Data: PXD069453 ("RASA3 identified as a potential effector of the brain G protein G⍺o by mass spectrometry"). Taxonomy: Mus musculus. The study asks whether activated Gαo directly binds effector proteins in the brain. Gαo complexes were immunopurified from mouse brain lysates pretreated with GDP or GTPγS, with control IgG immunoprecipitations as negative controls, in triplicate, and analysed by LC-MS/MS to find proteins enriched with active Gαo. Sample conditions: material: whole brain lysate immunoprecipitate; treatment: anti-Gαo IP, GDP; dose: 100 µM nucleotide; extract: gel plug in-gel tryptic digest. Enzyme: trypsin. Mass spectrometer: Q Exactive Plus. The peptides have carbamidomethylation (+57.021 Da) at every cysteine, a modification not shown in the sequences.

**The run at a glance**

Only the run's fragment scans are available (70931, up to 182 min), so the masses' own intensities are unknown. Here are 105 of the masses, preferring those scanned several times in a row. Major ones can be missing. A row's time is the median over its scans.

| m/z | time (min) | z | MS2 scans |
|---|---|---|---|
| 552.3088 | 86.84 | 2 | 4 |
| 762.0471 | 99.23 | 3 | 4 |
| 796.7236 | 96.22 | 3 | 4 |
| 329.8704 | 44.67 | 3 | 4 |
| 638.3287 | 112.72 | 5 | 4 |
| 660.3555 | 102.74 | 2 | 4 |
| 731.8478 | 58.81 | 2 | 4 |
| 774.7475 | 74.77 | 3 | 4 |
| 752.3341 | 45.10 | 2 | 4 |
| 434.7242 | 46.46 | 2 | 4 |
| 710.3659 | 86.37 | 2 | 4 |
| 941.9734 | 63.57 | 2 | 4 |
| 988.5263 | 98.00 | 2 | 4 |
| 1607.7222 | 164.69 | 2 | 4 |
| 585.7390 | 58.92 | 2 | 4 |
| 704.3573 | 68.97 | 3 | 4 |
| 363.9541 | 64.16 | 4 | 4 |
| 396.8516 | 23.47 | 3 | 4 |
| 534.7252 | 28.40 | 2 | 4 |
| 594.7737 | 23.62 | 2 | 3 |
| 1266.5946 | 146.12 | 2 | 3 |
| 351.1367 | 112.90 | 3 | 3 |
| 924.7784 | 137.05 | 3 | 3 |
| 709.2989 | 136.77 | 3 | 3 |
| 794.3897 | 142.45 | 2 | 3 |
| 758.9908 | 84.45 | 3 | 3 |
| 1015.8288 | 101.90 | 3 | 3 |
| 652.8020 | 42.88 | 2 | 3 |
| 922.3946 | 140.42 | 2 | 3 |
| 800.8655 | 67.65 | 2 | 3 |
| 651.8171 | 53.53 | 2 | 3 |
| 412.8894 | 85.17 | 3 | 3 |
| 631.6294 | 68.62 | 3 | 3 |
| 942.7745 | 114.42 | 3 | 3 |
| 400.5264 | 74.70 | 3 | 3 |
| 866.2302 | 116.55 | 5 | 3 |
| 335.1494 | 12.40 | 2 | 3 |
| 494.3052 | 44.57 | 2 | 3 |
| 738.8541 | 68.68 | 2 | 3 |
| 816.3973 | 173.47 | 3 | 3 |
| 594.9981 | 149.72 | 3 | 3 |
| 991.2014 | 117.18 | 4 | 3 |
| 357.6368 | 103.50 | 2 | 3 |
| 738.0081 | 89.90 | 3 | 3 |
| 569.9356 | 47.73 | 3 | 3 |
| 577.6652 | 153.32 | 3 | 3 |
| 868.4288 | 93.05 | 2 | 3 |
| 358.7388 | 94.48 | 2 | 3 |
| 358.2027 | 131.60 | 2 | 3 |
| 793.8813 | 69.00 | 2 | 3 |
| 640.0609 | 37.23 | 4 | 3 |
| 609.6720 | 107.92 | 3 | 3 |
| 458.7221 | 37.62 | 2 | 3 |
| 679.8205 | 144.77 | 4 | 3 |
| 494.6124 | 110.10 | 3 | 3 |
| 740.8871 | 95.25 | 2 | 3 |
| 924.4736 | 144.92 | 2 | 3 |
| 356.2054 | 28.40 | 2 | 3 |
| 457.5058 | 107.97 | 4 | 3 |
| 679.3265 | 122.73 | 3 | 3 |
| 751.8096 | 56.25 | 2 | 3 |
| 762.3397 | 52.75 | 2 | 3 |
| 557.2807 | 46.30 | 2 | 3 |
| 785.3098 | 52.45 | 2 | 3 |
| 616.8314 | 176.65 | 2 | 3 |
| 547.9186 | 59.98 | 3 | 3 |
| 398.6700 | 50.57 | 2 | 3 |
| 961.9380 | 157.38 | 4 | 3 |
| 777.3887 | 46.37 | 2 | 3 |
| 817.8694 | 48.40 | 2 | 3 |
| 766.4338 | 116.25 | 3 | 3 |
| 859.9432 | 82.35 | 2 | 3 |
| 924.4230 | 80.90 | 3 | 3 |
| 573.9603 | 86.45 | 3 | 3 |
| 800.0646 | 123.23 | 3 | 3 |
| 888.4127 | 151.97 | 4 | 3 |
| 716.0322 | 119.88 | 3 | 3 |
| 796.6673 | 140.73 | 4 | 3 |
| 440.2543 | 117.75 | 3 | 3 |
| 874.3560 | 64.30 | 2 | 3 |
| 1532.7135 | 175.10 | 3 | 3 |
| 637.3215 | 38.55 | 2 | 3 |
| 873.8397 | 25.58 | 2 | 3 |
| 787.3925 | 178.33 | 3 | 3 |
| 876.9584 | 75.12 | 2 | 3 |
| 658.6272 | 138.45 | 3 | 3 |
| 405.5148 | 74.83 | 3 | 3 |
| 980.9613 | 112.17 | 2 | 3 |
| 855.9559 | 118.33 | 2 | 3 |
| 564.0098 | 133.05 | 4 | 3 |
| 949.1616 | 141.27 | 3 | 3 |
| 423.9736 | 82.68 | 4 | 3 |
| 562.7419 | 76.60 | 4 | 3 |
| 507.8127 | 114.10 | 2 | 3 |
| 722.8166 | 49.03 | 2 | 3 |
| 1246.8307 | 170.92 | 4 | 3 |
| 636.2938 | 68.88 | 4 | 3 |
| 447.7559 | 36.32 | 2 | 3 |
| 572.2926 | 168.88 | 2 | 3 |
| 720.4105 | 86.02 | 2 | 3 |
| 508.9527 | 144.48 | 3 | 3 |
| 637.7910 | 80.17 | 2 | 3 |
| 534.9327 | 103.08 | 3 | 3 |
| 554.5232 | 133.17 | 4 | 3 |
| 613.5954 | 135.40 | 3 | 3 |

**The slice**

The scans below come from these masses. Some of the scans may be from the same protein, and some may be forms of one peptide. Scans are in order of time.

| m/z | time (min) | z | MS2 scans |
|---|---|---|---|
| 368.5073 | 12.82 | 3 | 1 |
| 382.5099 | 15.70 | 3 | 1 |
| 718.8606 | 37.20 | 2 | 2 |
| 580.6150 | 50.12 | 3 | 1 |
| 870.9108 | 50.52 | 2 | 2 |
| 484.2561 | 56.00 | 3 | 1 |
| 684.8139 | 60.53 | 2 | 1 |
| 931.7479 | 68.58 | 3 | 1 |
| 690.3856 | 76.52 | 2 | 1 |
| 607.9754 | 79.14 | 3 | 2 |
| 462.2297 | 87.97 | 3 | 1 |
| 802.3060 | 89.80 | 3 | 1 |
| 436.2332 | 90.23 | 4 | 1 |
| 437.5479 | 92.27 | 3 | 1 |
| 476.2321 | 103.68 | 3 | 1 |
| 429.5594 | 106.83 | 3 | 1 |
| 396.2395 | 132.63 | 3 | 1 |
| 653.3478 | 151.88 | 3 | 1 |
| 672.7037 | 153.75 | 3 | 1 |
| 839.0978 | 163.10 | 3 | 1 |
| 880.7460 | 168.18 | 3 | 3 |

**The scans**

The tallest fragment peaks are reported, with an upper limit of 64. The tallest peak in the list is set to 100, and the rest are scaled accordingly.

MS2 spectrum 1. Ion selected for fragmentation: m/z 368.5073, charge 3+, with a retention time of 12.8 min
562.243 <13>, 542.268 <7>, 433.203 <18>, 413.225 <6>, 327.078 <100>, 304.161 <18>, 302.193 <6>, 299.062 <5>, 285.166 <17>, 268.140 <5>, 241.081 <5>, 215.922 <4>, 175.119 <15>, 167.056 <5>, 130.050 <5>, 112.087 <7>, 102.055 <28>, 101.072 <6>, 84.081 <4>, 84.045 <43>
Peaks accounted for:
| m/z | ion |
|---|---|
| 175.119 | y1 +R |
| 304.161 | y2 +E |
| 433.203 | y3 +E |
| 562.243 | y4 +E |
| 285.166 | b2 +RQ |
| 413.225 | b3 +Q |
| 542.268 | b4 +E |
| 268.140 | b2-NH3 |
| 84.045 | imm(E-H2O) |
| 101.072 | imm(Q) |
| 102.055 | imm(E) |
| 112.087 | imm(R-NH3) |
Leading candidate: RQQEEEER, probability 99%
Protein: Spectrin beta chain, non-erythrocytic 1 (Sptbn1, Q62261)

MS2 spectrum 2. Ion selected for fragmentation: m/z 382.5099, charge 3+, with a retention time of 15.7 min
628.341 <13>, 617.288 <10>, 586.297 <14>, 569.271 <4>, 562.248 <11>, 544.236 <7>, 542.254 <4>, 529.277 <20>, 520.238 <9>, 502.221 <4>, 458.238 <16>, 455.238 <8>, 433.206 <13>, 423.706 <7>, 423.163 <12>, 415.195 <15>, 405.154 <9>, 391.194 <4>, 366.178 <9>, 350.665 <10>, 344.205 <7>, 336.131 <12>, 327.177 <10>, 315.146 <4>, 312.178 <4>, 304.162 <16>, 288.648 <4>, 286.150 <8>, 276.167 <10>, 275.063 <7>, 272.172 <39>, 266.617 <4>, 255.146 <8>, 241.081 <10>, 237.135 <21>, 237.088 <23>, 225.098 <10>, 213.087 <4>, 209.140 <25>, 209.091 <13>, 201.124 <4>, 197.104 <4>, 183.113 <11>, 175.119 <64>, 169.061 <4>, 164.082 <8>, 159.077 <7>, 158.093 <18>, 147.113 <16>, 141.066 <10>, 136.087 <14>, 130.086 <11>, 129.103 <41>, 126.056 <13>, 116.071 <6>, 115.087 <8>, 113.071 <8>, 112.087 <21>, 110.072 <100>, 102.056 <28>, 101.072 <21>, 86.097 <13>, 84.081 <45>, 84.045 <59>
Compared with scan 1, this peptide measures about 42.01 Da heavier. Shared peaks include scan 1's y1, y2, y3 and y4. Shifted by that mass: scan 1's b2 to 327.177, b3 to 455.238.
Peaks accounted for:
| m/z | ion |
|---|---|
| 175.119 | y1 +R |
| 304.162 | y2 +E |
| 433.206 | y3 +E |
| 562.248 | y4 +E |
| 327.177 | b2 +(+42.01)-RQ |
| 455.238 | b3 +Q |
| 158.093 | y1-NH3 |
| 286.150 | y2-H2O |
| 415.195 | y3-H2O |
| 544.236 | y4-H2O |
| 84.045 | imm(E-H2O) |
| 101.072 | imm(Q) |
| 102.056 | imm(E) |
| 112.087 | imm(R-NH3) |
Leading candidate: (+42.01)-RQQEEEER, probability 80%
Protein: Spectrin beta chain, non-erythrocytic 1 (Sptbn1, Q62261), if the peptide is right

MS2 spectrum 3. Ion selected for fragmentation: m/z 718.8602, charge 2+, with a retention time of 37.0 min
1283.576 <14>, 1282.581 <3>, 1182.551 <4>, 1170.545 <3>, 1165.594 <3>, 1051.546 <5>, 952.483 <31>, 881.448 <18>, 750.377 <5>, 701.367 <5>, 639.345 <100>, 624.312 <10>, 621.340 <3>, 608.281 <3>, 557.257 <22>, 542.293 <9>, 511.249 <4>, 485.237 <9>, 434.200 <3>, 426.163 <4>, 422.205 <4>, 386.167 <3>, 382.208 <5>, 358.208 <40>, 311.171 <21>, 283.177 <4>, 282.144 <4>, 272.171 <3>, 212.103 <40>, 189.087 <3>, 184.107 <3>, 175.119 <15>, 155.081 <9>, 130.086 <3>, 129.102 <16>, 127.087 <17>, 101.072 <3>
Peaks accounted for:
| m/z | ion |
|---|---|
| 358.208 | y4 |
| 542.293 | y6 +PS |
| 639.345 | y7 +P |
| 881.448 | y9 +NQ |
| 952.483 | y10 +A |
| 1051.546 | y11 +V |
| 1165.594 | y12 +N |
| 386.167 | b4 |
| 485.237 | b5 +V |
| 129.102 | y1-H2O |
| 130.086 | y1-NH3 |
| 621.340 | y7-H2O |
| 311.171 | y7-H2O++ |
| 750.377 | y8-NH3 |
| 127.087 | int PG-CO |
| 155.081 | int PG |
| 184.107 | int PN-CO |
| 212.103 | int PN |
| 282.144 | int PPS |
| 382.208 | int PNVA |
| 624.312 | int PNVANQ |
| 101.072 | imm(Q) |
Leading candidate: SSPNVANQPPSPGGK, probability 99%
Protein: Afadin (Afdn, Q9QZQ1)

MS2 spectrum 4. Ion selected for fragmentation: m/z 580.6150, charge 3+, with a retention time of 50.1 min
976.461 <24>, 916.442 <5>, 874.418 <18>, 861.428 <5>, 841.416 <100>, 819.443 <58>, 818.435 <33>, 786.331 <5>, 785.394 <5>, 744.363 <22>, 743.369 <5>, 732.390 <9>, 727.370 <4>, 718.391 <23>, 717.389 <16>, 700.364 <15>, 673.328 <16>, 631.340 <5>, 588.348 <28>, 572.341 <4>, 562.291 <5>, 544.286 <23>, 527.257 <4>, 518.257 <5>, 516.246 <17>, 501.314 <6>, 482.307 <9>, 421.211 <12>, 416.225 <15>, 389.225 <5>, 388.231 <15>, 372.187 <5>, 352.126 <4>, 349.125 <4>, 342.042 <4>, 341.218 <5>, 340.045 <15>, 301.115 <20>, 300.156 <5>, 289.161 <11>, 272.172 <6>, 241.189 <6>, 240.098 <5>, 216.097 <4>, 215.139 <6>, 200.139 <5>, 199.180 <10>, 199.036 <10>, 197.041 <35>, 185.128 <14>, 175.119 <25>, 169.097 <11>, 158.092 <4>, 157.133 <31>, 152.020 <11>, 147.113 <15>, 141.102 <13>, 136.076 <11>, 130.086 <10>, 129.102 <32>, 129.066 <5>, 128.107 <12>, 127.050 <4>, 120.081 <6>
Peaks accounted for:
| m/z | ion |
|---|---|
| 175.119 | y1 +R |
| 272.172 | y2 +P |
| 416.225 | y4 +GS |
| 544.286 | y5 +Q |
| 673.328 | y6 +E |
| 744.363 | y7 +A |
| 841.416 | y8 +P |
| 421.211 | y8++ |
| 301.115 | b3 +GDQ |
| 786.331 | b8 |
| 158.092 | y1-NH3 |
| 527.257 | y5-NH3 |
Leading candidate: GDQVSQNGLPAEQGSPR, probability 99%
Protein: Spectrin beta chain, non-erythrocytic 1 (Sptbn1, Q62261)

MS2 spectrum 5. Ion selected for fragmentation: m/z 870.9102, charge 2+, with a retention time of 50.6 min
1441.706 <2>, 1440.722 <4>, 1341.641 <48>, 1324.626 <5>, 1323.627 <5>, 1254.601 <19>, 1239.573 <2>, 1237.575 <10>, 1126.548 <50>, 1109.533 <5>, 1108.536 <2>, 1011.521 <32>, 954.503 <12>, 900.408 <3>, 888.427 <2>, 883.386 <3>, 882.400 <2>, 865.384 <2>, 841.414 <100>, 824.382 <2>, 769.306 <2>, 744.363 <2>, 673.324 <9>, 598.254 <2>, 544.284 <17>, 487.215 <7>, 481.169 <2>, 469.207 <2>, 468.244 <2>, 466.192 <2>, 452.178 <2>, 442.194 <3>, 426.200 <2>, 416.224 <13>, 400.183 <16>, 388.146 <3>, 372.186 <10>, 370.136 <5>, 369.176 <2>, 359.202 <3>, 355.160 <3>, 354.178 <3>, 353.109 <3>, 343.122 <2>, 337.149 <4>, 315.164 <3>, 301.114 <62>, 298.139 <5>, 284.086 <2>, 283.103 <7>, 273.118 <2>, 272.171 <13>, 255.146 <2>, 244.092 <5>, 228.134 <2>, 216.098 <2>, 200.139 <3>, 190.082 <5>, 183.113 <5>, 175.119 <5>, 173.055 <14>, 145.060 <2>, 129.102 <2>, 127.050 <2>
Compared with scan 4, the neutral mass is about 0.98 Da heavier. Recurring here: scan 4's b3, y1, y2, y4, y5, y6, y7 and y8.
Peaks accounted for:
| m/z | ion |
|---|---|
| 175.119 | y1 +R |
| 272.171 | y2 +P |
| 359.202 | y3 +S |
| 416.224 | y4 +G |
| 544.284 | y5 +Q |
| 673.324 | y6 +E |
| 744.363 | y7 +A |
| 841.414 | y8 +P |
| 954.503 | y9 +L |
| 1011.521 | y10 +G |
| 1126.548 | y11 +N(+0.98) |
| 1254.601 | y12 +Q |
| 1341.641 | y13 +S |
| 1440.722 | y14 +V |
| 173.055 | b2 +GD |
| 301.114 | b3 +Q |
| 400.183 | b4 +V |
| 487.215 | b5 +S |
| 900.408 | b9 |
| 255.146 | y2-NH3 |
| 824.382 | y8-NH3 |
| 1108.536 | y11-H2O |
| 1109.533 | y11-NH3 |
| 1237.575 | y12-NH3 |
| 1323.627 | y13-H2O |
| 1324.626 | y13-NH3 |
| 283.103 | b3-H2O |
| 284.086 | b3-NH3 |
| 469.207 | b5-H2O |
| 598.254 | b6-NH3 |
| 769.306 | b8-H2O |
| 882.400 | b9-H2O |
| 883.386 | b9-NH3 |
| 145.060 | a2 |
| 273.118 | a3 |
| 372.186 | a4 |
| 200.139 | int QV-CO |
| 216.098 | int SQ |
| 228.134 | int QV |
| 244.092 | int DQ |
| 298.139 | int PAE |
| 315.164 | int QVS |
| 388.146 | int SQN(+0.98)G |
| 426.200 | int PAEQ |
Leading candidate: GDQVSQN(+0.98)GLPAEQGSPR, probability 99%
Protein: Spectrin beta chain, non-erythrocytic 1 (Sptbn1, Q62261)

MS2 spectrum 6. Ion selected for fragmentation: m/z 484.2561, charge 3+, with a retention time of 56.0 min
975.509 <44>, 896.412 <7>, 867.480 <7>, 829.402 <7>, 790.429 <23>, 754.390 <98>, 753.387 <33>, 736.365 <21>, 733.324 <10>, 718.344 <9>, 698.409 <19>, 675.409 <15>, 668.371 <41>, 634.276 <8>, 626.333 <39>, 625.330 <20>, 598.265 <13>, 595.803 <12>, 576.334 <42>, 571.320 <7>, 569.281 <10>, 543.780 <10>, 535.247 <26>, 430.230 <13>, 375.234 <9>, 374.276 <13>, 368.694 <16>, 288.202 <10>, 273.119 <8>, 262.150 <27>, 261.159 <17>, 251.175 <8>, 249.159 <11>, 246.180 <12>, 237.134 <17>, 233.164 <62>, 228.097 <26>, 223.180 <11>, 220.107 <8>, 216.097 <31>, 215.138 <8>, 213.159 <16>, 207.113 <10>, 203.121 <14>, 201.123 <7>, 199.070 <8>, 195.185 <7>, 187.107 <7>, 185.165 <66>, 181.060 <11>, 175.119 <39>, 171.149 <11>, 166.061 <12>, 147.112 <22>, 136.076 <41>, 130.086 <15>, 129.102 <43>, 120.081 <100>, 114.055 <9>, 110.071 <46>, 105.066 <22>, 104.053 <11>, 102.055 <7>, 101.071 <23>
Peaks accounted for:
| m/z | ion |
|---|---|
| 147.112 | y1 +K |
| 246.180 | y2 +V |
| 374.276 | y3 +K |
| 576.334 | y5 +SD |
| 675.409 | y6 +V |
| 790.429 | y7 +D |
| 975.509 | y9 +GQ |
| 595.803 | y11++ +SQ |
| 261.159 | b2 +LF |
| 129.102 | y1-H2O |
| 130.086 | y1-NH3 |
| 543.780 | y10-NH3++ |
| 233.164 | a2 |
| 273.119 | int SQG |
| 430.230 | int VSDK |
| 101.071 | imm(Q) |
| 120.081 | imm(F) |
Leading candidate: LFSQGQDVSDKVK, probability 99%
Protein: Afadin (Afdn, Q9QZQ1)

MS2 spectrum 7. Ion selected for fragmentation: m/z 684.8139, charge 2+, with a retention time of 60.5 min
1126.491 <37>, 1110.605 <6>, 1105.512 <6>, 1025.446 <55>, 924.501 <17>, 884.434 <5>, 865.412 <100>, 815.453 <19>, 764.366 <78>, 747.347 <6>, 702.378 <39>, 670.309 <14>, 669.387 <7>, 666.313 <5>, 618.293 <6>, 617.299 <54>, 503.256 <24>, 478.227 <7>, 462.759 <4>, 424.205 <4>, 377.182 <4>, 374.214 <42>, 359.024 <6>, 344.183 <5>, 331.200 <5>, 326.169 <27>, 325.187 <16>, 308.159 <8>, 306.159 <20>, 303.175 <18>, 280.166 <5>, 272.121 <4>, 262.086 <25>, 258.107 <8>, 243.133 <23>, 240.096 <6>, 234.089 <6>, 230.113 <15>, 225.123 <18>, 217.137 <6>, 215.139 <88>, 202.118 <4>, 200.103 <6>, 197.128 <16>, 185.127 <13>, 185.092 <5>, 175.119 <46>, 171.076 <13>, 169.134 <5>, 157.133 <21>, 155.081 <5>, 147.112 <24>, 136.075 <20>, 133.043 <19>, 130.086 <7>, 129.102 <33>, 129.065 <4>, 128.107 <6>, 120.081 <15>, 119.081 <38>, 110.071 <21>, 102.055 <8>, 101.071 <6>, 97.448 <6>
Peaks accounted for:
| m/z | ion |
|---|---|
| 175.119 | y1 +R |
| 303.175 | y2 +Q |
| 374.214 | y3 +A |
| 503.256 | y4 +E |
| 617.299 | y5 +N |
| 764.366 | y6 +F |
| 865.412 | y7 +T |
| 1025.446 | y8 +C |
| 1126.491 | y9 +T |
| 243.133 | b2 +EL |
| 344.183 | b3 +T |
| 747.347 | y6-NH3 |
| 424.205 | y7-H2O++ |
| 225.123 | b2-H2O |
| 326.169 | b3-H2O |
| 102.055 | a1 |
| 215.139 | a2 |
| 200.103 | int AQ |
| 234.089 | int TC-CO |
| 262.086 | int TC |
| 101.071 | imm(Q) |
| 120.081 | imm(F) |
| 133.043 | imm(C(cam)) |
Leading candidate: ELTCTFNEAQR, probability 99%
Protein: G protein-coupled receptor kinase 3 (Grk3, Q3UYH7)

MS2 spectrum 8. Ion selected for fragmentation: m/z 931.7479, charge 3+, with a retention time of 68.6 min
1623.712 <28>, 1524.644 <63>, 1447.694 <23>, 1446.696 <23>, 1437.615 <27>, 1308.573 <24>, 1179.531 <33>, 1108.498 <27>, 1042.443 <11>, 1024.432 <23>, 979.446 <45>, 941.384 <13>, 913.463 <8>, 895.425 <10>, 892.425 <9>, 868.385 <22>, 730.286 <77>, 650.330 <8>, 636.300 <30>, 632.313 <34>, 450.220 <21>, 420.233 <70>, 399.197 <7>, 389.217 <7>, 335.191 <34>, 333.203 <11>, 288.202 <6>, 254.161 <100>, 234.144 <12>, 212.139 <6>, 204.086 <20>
Peaks accounted for:
| m/z | ion |
|---|---|
| 234.144 | y2 +SK |
| 335.191 | y3 +T |
| 450.220 | y4 +D |
| 636.300 | y5 +W |
| 892.425 | y7 +QQ |
| 979.446 | y8 +S |
| 1108.498 | y9 +E |
| 1179.531 | y10 +A |
| 1308.573 | y11 +E |
| 1437.615 | y12 +E |
| 1524.644 | y13 +S |
| 1623.712 | y14 +V |
| 254.161 | b2 +RP |
| 730.286 | b6 |
| 941.384 | b8 +PN |
| 1042.443 | b9 +T |
| 333.203 | b3-H2O |
| 420.233 | b4-H3PO4 |
| 632.313 | b6-H3PO4 |
| 1024.432 | b9-H2O |
Leading candidate: RPPS(+79.97)PDPNTKVSEEAESQQWDTSK, probability 95%
Protein: Spectrin beta chain, non-erythrocytic 1 (Sptbn1, Q62261)

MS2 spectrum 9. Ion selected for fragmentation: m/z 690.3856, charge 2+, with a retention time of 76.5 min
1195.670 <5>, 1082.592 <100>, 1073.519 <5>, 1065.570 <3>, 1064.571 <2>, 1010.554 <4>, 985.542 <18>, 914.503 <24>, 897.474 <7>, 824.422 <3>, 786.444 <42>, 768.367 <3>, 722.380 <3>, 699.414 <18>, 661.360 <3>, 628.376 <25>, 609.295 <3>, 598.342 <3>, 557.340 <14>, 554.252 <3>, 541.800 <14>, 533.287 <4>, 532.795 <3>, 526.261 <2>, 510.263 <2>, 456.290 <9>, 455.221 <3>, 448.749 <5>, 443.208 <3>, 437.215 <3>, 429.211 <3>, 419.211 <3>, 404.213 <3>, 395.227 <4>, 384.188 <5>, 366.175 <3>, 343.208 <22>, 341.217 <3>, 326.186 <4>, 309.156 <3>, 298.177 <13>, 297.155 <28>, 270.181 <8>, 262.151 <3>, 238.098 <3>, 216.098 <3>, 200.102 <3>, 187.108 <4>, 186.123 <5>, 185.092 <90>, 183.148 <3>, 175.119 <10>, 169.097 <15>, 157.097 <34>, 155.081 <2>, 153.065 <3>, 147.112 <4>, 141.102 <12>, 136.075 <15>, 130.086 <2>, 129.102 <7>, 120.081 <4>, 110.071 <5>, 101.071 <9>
Peaks accounted for:
| m/z | ion |
|---|---|
| 175.119 | y1 +R |
| 343.208 | y3 +PA |
| 456.290 | y4 +L |
| 557.340 | y5 +T |
| 628.376 | y6 +A |
| 699.414 | y7 +A |
| 786.444 | y8 +S |
| 914.503 | y9 +Q |
| 985.542 | y10 +A |
| 1082.592 | y11 +P |
| 541.800 | y11++ |
| 1195.670 | y12 +L |
| 598.342 | y12++ |
| 185.092 | b2 +(+26.02)-SA |
| 298.177 | b3 +L |
| 395.227 | b4 +P |
| 326.186 | y3-NH3 |
| 897.474 | y9-NH3 |
| 448.749 | y9-H2O++ |
| 1065.570 | y11-NH3 |
| 532.795 | y11-H2O++ |
| 533.287 | y11-NH3++ |
| 157.097 | a2 |
| 270.181 | a3 |
| 141.102 | int PA-CO |
| 169.097 | int PA |
| 200.102 | int AQ |
| 216.098 | int QS |
| 297.155 | int PAQ |
| 384.188 | int PAQS |
| 455.221 | int PAQSA |
| 526.261 | int PAQSAA |
| 101.071 | imm(Q) |
Leading candidate: (+26.02)-SALPAQSAATLPAR, probability 85%
Protein: Spectrin beta chain, non-erythrocytic 1 (Sptbn1, Q62261)

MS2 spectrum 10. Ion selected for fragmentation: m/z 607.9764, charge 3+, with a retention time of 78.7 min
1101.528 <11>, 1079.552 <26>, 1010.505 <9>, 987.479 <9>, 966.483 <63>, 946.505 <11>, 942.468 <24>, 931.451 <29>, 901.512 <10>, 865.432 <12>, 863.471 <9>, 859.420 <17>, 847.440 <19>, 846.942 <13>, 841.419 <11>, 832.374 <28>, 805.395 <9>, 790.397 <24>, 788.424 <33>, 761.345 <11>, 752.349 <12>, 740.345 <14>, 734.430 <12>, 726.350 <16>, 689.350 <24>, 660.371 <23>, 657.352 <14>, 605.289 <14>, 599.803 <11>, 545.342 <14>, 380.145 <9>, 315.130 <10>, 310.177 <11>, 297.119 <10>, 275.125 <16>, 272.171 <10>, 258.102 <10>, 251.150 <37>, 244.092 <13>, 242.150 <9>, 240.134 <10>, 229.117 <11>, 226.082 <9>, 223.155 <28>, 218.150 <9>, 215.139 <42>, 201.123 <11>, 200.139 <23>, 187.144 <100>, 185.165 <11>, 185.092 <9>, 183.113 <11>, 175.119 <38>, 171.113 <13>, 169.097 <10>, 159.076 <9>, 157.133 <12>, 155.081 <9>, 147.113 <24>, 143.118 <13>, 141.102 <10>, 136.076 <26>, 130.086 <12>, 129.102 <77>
Peaks accounted for:
| m/z | ion |
|---|---|
| 147.113 | y1 +K |
| 734.430 | y6 |
| 863.471 | y7 +E |
| 1010.505 | y8 +M(+15.99) |
| 689.350 | y12++ |
| 215.139 | b2 +TL |
| 129.102 | y1-H2O |
| 130.086 | y1-NH3 |
| 946.505 | y8-CH4SO |
| 657.352 | y12-CH4SO++ |
| 187.144 | a2 |
| 240.134 | int PAA |
Leading candidate: TLETPAAQM(+15.99)EGFLNRK, probability 90%
Protein: Spectrin beta chain, non-erythrocytic 1 (Sptbn1, Q62261)

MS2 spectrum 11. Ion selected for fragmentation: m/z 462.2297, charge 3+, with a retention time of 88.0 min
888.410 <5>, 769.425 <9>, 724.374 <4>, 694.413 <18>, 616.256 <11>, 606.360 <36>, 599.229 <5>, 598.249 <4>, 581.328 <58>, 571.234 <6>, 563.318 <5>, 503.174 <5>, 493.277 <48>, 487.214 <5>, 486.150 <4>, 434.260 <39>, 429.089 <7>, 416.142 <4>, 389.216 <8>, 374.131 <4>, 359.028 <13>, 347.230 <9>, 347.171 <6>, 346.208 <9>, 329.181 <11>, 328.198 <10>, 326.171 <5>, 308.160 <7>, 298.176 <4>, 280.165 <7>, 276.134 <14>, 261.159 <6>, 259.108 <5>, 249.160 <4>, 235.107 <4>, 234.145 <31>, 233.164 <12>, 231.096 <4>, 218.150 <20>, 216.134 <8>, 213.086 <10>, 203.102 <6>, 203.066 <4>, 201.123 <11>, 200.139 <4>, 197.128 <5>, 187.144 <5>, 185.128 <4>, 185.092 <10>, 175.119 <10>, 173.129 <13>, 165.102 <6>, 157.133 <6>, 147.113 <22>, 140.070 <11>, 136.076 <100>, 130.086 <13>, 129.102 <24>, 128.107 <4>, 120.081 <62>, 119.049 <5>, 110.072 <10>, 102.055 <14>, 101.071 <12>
Peaks accounted for:
| m/z | ion |
|---|---|
| 147.113 | y1 +K |
| 218.150 | y2 +A |
| 346.208 | y3 +Q |
| 493.277 | y4 +F |
| 606.360 | y5 +L |
| 769.425 | y6 +Y |
| 201.123 | b2 +LS |
| 487.214 | b5 +DGN |
| 616.256 | b6 +E |
| 129.102 | y1-H2O |
| 130.086 | y1-NH3 |
| 200.139 | y2-H2O |
| 328.198 | y3-H2O |
| 329.181 | y3-NH3 |
| 598.249 | b6-H2O |
| 599.229 | b6-NH3 |
| 173.129 | a2 |
| 203.066 | int SD |
| 233.164 | int LF-CO |
| 261.159 | int LF |
| 276.134 | int FQ |
| 347.171 | int FQA |
| 374.131 | int SDGN |
| 389.216 | int LFQ |
| 416.142 | int DGNE |
| 101.071 | imm(Q) |
| 102.055 | imm(E) |
| 120.081 | imm(F) |
| 136.076 | imm(Y) |
Leading candidate: LSDGNEYLFQAK, probability 99%
Protein: Spectrin beta chain, non-erythrocytic 1 (Sptbn1, Q62261)

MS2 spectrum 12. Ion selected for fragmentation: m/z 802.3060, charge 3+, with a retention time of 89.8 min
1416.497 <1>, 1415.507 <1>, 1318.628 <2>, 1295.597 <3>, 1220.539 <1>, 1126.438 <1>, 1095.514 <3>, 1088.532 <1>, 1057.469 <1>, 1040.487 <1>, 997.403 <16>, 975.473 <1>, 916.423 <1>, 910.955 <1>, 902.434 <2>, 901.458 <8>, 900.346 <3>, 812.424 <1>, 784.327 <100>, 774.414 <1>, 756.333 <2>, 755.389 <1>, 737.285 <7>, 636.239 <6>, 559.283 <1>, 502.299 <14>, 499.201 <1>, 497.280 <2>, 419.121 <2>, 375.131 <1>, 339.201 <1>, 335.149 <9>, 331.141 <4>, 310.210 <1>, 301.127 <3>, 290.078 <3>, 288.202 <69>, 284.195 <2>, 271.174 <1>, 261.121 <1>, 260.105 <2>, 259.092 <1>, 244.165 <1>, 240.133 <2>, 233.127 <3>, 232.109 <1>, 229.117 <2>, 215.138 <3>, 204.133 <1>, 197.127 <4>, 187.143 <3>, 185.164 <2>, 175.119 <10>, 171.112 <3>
Peaks accounted for:
| m/z | ion |
|---|---|
| 175.119 | y1 +R |
| 335.149 | y2 +C |
| 636.239 | y5 +GED |
| 737.285 | y6 +T |
| 900.346 | y7 +Y |
| 997.403 | y8 +P |
| 499.201 | y8++ |
| 1126.438 | y9 +E |
| 1415.507 | y11 +CE |
| 171.112 | b2 +GL |
| 331.141 | b3 +C |
Leading candidate: GLCVDGECVCEEPYTGEDCR, probability 99%
Protein: Tenascin-R (Tnr, Q8BYI9)

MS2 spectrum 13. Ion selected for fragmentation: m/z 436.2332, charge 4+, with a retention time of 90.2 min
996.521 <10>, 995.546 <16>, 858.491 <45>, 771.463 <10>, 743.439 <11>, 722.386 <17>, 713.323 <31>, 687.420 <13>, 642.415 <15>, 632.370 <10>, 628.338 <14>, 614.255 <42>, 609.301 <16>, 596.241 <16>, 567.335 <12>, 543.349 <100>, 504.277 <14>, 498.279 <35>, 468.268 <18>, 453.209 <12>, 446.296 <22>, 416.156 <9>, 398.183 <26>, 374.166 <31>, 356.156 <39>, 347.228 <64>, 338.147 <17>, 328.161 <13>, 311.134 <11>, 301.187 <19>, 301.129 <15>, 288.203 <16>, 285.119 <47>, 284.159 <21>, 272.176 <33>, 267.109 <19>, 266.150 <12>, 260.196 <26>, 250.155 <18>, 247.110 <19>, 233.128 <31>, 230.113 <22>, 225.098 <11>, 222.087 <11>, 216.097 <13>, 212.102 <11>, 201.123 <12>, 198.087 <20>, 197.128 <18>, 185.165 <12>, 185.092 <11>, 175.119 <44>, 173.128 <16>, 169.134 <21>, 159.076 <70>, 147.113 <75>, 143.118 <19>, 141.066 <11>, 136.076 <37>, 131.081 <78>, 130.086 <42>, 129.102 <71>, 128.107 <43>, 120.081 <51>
Peaks accounted for:
| m/z | ion |
|---|---|
| 147.113 | y1 +K |
| 260.196 | y2 +L |
| 347.228 | y3 +S |
| 446.296 | y4 +V |
| 543.349 | y5 +P |
| 272.176 | y5++ |
| 642.415 | y6 +V |
| 771.463 | y7 +E |
| 858.491 | y8 +S |
| 995.546 | y9 +H |
| 498.279 | y9++ |
| 628.338 | y11++ +PY |
| 159.076 | b2 +SA |
| 230.113 | b3 +A |
| 374.166 | b5 +SG |
| 129.102 | y1-H2O |
| 130.086 | y1-NH3 |
| 141.066 | b2-H2O |
| 212.102 | b3-H2O |
| 356.156 | b5-H2O |
| 131.081 | a2 |
| 169.134 | int VP-CO |
| 173.128 | int SL-CO |
| 197.128 | int VP |
| 198.087 | int ASG-H2O |
| 201.123 | int SL |
| 216.097 | int ASG |
| 225.098 | int HS |
| 266.150 | int PVS-H2O |
| 284.159 | int PVS |
| 301.129 | int YH |
| 398.183 | int PYH |
| 453.209 | int HSEV |
| 614.255 | int PYHSE |
| 713.323 | int PYHSEV |
| 136.076 | imm(Y) |
Leading candidate: SAASGIPYHSEVPVSLK, probability 99%
Protein: Spectrin beta chain, non-erythrocytic 1 (Sptbn1, Q62261)

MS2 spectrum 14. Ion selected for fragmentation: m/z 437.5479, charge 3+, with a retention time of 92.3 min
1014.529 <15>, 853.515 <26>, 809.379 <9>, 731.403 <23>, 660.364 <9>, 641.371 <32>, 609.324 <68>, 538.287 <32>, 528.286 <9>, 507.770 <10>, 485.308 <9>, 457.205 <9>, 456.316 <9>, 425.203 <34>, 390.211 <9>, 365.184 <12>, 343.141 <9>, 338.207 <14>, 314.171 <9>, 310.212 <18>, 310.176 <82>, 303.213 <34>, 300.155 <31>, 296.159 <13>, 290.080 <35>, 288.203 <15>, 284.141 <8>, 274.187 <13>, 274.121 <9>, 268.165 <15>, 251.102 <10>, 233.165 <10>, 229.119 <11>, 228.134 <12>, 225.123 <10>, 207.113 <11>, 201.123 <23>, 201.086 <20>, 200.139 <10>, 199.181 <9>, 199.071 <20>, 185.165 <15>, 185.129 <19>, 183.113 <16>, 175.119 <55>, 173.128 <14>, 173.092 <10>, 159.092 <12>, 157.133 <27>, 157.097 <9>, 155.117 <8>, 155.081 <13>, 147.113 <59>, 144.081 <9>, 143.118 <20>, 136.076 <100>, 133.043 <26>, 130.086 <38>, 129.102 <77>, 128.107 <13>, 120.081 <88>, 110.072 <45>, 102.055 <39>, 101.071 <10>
Peaks accounted for:
| m/z | ion |
|---|---|
| 147.113 | y1 +K |
| 310.176 | y2 +Y |
| 425.203 | y3 +D |
| 538.287 | y4 +L |
| 609.324 | y5 +A |
| 201.086 | b2 +EA |
| 314.171 | b3 +I |
| 129.102 | y1-H2O |
| 130.086 | y1-NH3 |
| 296.159 | b3-H2O |
| 102.055 | a1 |
| 173.092 | a2 |
| 300.155 | int EVA |
| 133.043 | imm(C(cam)) |
| 136.076 | imm(Y) |
Leading candidate: EAICEVALDYK, probability 99%
Protein: Spectrin beta chain, non-erythrocytic 1 (Sptbn1, Q62261)

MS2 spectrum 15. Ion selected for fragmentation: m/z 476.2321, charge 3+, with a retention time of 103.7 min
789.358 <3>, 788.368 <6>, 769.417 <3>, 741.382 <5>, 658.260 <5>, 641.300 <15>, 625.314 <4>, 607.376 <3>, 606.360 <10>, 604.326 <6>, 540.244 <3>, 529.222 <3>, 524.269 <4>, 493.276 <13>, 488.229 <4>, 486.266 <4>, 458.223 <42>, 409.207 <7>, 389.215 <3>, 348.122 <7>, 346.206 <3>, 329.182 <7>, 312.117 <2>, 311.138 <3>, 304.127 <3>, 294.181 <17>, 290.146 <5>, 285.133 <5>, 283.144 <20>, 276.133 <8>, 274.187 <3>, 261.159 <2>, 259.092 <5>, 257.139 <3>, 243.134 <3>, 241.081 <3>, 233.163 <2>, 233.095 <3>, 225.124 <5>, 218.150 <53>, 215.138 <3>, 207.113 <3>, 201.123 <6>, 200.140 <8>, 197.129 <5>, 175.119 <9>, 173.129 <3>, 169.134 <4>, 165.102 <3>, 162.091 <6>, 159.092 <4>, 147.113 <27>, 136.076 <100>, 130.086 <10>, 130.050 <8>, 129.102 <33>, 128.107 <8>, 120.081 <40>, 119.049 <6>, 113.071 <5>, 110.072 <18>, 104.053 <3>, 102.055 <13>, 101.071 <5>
Against scan 11, the neutral mass is about 42.01 Da heavier. Recurring here: that scan's y1, y2, y3, y4, y5 and y6. Shifted by that mass: that scan's b2 to 243.134, b5 to 529.222, b6 to 658.260.
Peaks accounted for:
| m/z | ion |
|---|---|
| 147.113 | y1 +K |
| 218.150 | y2 +A |
| 346.206 | y3 +Q |
| 493.276 | y4 +F |
| 606.360 | y5 +L |
| 769.417 | y6 +Y |
| 243.134 | b2 +(+42.01)-LS |
| 529.222 | b5 +DGN |
| 658.260 | b6 +E |
| 129.102 | y1-H2O |
| 130.086 | y1-NH3 |
| 200.140 | y2-H2O |
| 201.123 | y2-NH3 |
| 329.182 | y3-NH3 |
| 225.124 | b2-H2O |
| 128.107 | a1 |
| 215.138 | a2 |
| 233.163 | int LF-CO |
| 261.159 | int LF |
| 276.133 | int FQ |
| 389.215 | int LFQ |
| 101.071 | imm(Q) |
| 102.055 | imm(E) |
| 120.081 | imm(F) |
| 136.076 | imm(Y) |
Leading candidate: (+42.01)-LSDGNEYLFQAK, probability 85%
Protein: Spectrin beta chain, non-erythrocytic 1 (Sptbn1, Q62261)

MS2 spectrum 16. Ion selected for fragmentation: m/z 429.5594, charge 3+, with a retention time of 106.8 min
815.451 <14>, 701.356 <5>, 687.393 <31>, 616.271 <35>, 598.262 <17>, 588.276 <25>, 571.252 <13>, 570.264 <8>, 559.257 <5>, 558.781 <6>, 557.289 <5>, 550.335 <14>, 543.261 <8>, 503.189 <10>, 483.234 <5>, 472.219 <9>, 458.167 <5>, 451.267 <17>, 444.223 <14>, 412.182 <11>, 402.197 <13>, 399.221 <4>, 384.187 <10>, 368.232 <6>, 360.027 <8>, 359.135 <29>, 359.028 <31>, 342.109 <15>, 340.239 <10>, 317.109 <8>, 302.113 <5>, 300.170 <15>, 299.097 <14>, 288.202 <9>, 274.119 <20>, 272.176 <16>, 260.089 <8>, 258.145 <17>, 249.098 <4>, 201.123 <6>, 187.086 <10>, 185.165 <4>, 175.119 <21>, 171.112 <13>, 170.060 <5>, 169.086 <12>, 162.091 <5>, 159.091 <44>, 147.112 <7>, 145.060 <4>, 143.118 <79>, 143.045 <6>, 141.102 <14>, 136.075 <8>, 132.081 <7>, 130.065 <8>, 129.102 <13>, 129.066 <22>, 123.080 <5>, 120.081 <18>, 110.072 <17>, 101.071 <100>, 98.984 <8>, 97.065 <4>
Peaks accounted for:
| m/z | ion |
|---|---|
| 175.119 | y1 +R |
| 288.202 | y2 +L |
| 451.267 | y3 +Y |
| 550.335 | y4 +V |
| 687.393 | y5 +H |
| 815.451 | y6 +Q |
| 558.781 | y8++ +DW |
| 171.112 | b2 +GI |
| 472.219 | b4 +DW |
| 143.118 | a2 |
| 258.145 | a3 |
| 444.223 | a4 |
| 101.071 | imm(Q) |
| 110.072 | imm(H) |
| 136.075 | imm(Y) |
| 159.091 | imm(W) |
Leading candidate: GIDWQHVYLR, probability 99%
Protein: G protein-coupled receptor kinase 3 (Grk3, Q3UYH7)

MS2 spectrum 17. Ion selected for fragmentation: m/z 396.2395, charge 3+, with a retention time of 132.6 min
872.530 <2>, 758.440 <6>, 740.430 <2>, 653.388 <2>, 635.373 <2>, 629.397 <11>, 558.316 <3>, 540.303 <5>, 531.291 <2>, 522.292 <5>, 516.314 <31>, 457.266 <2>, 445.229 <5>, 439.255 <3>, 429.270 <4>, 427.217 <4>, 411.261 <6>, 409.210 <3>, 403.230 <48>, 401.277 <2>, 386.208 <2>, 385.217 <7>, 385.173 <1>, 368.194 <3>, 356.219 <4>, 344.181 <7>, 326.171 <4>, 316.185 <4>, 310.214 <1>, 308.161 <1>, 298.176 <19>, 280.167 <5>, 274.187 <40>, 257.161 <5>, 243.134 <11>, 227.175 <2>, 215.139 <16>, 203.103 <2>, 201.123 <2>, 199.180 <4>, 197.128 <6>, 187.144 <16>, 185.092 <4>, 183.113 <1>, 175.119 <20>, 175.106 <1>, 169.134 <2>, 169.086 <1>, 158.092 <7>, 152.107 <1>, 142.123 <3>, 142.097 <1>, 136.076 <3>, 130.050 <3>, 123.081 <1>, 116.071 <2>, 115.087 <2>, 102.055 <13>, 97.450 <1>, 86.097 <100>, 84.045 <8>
Peaks accounted for:
| m/z | ion |
|---|---|
| 175.119 | y1 +R |
| 274.187 | y2 +V |
| 403.230 | y3 +E |
| 516.314 | y4 +L |
| 629.397 | y5 +L |
| 758.440 | y6 +E |
| 215.139 | b2 +LT |
| 316.185 | b3 +T |
| 429.270 | b4 +L |
| 558.316 | b5 +E |
| 158.092 | y1-NH3 |
| 257.161 | y2-NH3 |
| 385.217 | y3-H2O |
| 740.430 | y6-H2O |
| 197.128 | b2-H2O |
| 298.176 | b3-H2O |
| 411.261 | b4-H2O |
| 540.303 | b5-H2O |
| 653.388 | b6-H2O |
| 187.144 | a2 |
| 401.277 | a4 |
| 185.092 | int TT-H2O |
| 199.180 | int LL-CO |
| 203.103 | int TT |
| 227.175 | int LL |
| 243.134 | int LE |
| 326.171 | int TLE-H2O |
| 344.181 | int TLE |
| 356.219 | int LEL |
| 445.229 | int TTLE |
| 457.266 | int TLEL |
| 84.045 | imm(E-H2O) |
| 86.097 | imm(L/I) |
| 102.055 | imm(E) |
Leading candidate: LTTLELLEVR, probability 99%
Protein: Spectrin beta chain, non-erythrocytic 1 (Sptbn1, Q62261)

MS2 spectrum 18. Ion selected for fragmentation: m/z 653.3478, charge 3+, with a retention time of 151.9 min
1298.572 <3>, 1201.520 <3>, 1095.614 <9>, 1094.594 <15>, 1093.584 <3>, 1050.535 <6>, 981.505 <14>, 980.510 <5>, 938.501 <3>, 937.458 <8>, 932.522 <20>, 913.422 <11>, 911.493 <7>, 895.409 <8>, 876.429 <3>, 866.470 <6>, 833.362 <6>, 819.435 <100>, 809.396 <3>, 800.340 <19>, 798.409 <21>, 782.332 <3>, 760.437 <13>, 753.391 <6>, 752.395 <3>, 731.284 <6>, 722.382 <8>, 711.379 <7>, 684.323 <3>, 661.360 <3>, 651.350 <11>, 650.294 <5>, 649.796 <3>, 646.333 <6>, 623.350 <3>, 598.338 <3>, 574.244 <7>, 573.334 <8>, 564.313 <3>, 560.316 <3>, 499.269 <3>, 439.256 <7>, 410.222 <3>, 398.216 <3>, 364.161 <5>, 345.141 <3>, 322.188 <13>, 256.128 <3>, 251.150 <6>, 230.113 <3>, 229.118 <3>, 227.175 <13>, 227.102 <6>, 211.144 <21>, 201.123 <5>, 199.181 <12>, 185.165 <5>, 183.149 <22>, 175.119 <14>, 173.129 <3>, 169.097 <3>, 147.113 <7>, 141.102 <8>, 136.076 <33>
Peaks accounted for:
| m/z | ion |
|---|---|
| 175.119 | y1 +R |
| 322.188 | y2 +F |
| 564.313 | y4 +IE |
| 651.350 | y5 +S |
| 722.382 | y6 +A |
| 819.435 | y7 +P |
| 410.222 | y7++ |
| 932.522 | y8 +L |
| 230.113 | b2 +TQ |
| 345.141 | b3 +D |
| 574.244 | b6 +ATG |
| 800.340 | b8 +PE |
| 913.422 | b9 +L |
| 782.332 | b8-H2O |
| 895.409 | b9-H2O |
| 256.128 | int TGP |
Leading candidate: TQDATGPELILPASIEFR, probability 99%
Protein: Afadin (Afdn, Q9QZQ1)

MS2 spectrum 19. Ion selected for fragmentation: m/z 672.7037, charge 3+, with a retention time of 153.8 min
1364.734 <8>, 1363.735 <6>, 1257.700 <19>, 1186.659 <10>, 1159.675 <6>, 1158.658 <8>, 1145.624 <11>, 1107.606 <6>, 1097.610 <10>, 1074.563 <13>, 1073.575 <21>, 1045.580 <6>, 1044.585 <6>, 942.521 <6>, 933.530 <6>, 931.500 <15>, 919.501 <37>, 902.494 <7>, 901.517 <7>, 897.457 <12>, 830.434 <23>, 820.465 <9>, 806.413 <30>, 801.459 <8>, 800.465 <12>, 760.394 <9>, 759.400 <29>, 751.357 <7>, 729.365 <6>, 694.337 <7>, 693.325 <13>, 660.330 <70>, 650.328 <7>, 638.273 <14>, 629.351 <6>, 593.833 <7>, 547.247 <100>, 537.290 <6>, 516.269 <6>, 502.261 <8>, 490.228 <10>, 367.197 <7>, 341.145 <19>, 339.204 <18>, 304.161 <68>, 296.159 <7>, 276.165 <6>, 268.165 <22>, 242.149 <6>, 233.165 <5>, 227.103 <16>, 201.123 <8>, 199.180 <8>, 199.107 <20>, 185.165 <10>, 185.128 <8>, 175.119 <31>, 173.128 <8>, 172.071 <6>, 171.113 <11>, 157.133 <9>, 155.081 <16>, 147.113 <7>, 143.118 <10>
Peaks accounted for:
| m/z | ion |
|---|---|
| 175.119 | y1 +R |
| 304.161 | y2 +E |
| 490.228 | y4 +AD |
| 547.247 | y5 +G |
| 660.330 | y6 +L |
| 759.400 | y7 +V |
| 830.434 | y8 +A |
| 172.071 | b2 +GN |
| 693.325 | b7 |
| 806.413 | b8 +I |
| 919.501 | b9 +L |
| 1073.575 | b11 +PG |
| 537.290 | b11++ |
| 1186.659 | b12 +L |
| 593.833 | b12++ |
| 1257.700 | b13 +A |
| 629.351 | b13++ |
| 1045.580 | a11 |
| 1158.658 | a12 |
| 143.118 | int GL-CO |
| 155.081 | int PG |
| 157.133 | int LA-CO |
| 171.113 | int GL |
| 185.128 | int LA |
| 242.149 | int GLA |
| 268.165 | int LPG |
| 339.204 | int PGLA |
Leading candidate: GNAELAHILPGLAVLGADER, probability 99%
Protein: Hydroxyacylglutathione hydrolase-like protein (Haghl, Q9DB32)

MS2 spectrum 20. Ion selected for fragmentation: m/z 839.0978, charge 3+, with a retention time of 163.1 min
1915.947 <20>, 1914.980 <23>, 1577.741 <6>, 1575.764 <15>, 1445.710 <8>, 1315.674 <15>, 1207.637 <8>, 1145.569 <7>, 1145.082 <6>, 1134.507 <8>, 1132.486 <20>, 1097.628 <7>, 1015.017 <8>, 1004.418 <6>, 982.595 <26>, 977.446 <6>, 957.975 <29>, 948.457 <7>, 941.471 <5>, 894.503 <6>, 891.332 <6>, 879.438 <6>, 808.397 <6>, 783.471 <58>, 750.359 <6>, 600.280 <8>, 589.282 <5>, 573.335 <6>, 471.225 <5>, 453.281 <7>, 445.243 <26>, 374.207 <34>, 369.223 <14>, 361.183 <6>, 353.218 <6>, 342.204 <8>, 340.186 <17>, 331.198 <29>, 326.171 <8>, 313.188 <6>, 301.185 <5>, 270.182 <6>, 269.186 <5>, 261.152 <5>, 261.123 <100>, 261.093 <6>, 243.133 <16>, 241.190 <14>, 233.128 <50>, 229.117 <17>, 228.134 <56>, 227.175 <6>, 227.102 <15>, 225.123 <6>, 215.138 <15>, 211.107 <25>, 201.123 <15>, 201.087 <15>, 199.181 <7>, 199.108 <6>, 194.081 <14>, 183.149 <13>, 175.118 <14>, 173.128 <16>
Peaks accounted for:
| m/z | ion |
|---|---|
| 331.198 | y3 +PSK |
| 445.243 | y4 +N |
| 573.335 | y5 +K |
| 783.471 | y7 +PL |
| 1315.674 | y11 |
| 1575.764 | y13 +ME |
| 957.975 | y16++ +PEL |
| 228.134 | b2 +VQ |
| 313.188 | y3-H2O |
| 894.503 | y8-NH3 |
| 211.107 | b2-NH3 |
| 471.225 | b4-NH3 |
| 340.186 | int LPE |
| 374.207 | int PYL |
| 453.281 | int PLKN |
Leading candidate: VQPYLPELMECMLQPLKNPSK, probability 90%
Protein: Importin-4 (Ipo4, Q8VI75)

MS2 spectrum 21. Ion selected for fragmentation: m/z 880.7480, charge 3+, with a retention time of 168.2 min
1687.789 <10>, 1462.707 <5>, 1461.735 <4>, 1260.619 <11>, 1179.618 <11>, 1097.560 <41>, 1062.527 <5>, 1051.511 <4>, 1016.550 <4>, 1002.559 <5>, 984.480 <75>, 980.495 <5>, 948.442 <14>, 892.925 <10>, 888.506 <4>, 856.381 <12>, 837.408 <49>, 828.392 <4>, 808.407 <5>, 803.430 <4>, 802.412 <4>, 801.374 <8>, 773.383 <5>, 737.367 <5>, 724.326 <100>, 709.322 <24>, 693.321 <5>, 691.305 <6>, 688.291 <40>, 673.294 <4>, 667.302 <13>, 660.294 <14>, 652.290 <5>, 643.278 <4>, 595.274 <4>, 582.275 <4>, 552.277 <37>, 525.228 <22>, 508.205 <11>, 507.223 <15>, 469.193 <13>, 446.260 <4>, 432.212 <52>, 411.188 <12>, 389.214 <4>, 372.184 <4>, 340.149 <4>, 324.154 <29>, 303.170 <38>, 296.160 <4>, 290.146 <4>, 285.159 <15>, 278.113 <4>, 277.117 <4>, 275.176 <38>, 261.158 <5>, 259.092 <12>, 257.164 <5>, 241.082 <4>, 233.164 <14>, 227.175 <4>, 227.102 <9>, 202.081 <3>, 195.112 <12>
Peaks accounted for: -
Leading candidate: no confident match

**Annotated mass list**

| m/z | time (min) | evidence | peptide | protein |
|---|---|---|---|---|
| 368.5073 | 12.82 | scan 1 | RQQEEEER | Sptbn1 |
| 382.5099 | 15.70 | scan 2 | (+42.01)-RQQEEEER (uncertain) | Sptbn1, if the peptide is right |
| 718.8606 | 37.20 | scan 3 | SSPNVANQPPSPGGK | Afdn |
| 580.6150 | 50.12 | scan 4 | GDQVSQNGLPAEQGSPR | Sptbn1 |
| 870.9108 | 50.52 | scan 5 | GDQVSQN(+0.98)GLPAEQGSPR | Sptbn1 |
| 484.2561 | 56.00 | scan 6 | LFSQGQDVSDKVK | Afdn |
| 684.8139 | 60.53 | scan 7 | ELTCTFNEAQR | Grk3 |
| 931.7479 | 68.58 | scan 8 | RPPS(+79.97)PDPNTKVSEEAESQQWDTSK | Sptbn1 |
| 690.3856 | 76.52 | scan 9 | (+26.02)-SALPAQSAATLPAR | Sptbn1 |
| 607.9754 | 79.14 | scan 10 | TLETPAAQM(+15.99)EGFLNRK | Sptbn1 |
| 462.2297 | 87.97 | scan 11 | LSDGNEYLFQAK | Sptbn1 |
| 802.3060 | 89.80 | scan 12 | GLCVDGECVCEEPYTGEDCR | Tnr |
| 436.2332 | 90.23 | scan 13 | SAASGIPYHSEVPVSLK | Sptbn1 |
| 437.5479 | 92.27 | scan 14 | EAICEVALDYK | Sptbn1 |
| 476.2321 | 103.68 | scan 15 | (+42.01)-LSDGNEYLFQAK | Sptbn1 |
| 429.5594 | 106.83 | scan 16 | GIDWQHVYLR | Grk3 |
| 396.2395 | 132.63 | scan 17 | LTTLELLEVR | Sptbn1 |
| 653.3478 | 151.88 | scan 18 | TQDATGPELILPASIEFR | Afdn |
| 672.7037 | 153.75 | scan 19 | GNAELAHILPGLAVLGADER | Haghl |
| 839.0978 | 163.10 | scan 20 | VQPYLPELMECMLQPLKNPSK | Ipo4 |
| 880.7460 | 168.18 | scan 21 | unknown | - |

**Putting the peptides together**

- Scans 1, 4, 5, 8, 9, 10, 11, 13, 14, 15 and 17: 9 peptides of Spectrin beta chain, non-erythrocytic 1 (Sptbn1, Q62261). These scans cover residues 2079-2096, 2099-2139, 2177-2206, 2241-2268 and 2278-2289 of its 2363 residues. Scan 2 may belong here too.
- Scans 3, 6 and 18: 3 peptides of Afadin (Afdn, Q9QZQ1). These scans cover residues 591-608, 1172-1186 and 1793-1805 of its 1820 residues.
- Scans 7 and 16: 2 peptides of G protein-coupled receptor kinase 3 (Grk3, Q3UYH7). These scans cover residues 455-464 and 646-656 of its 688 residues.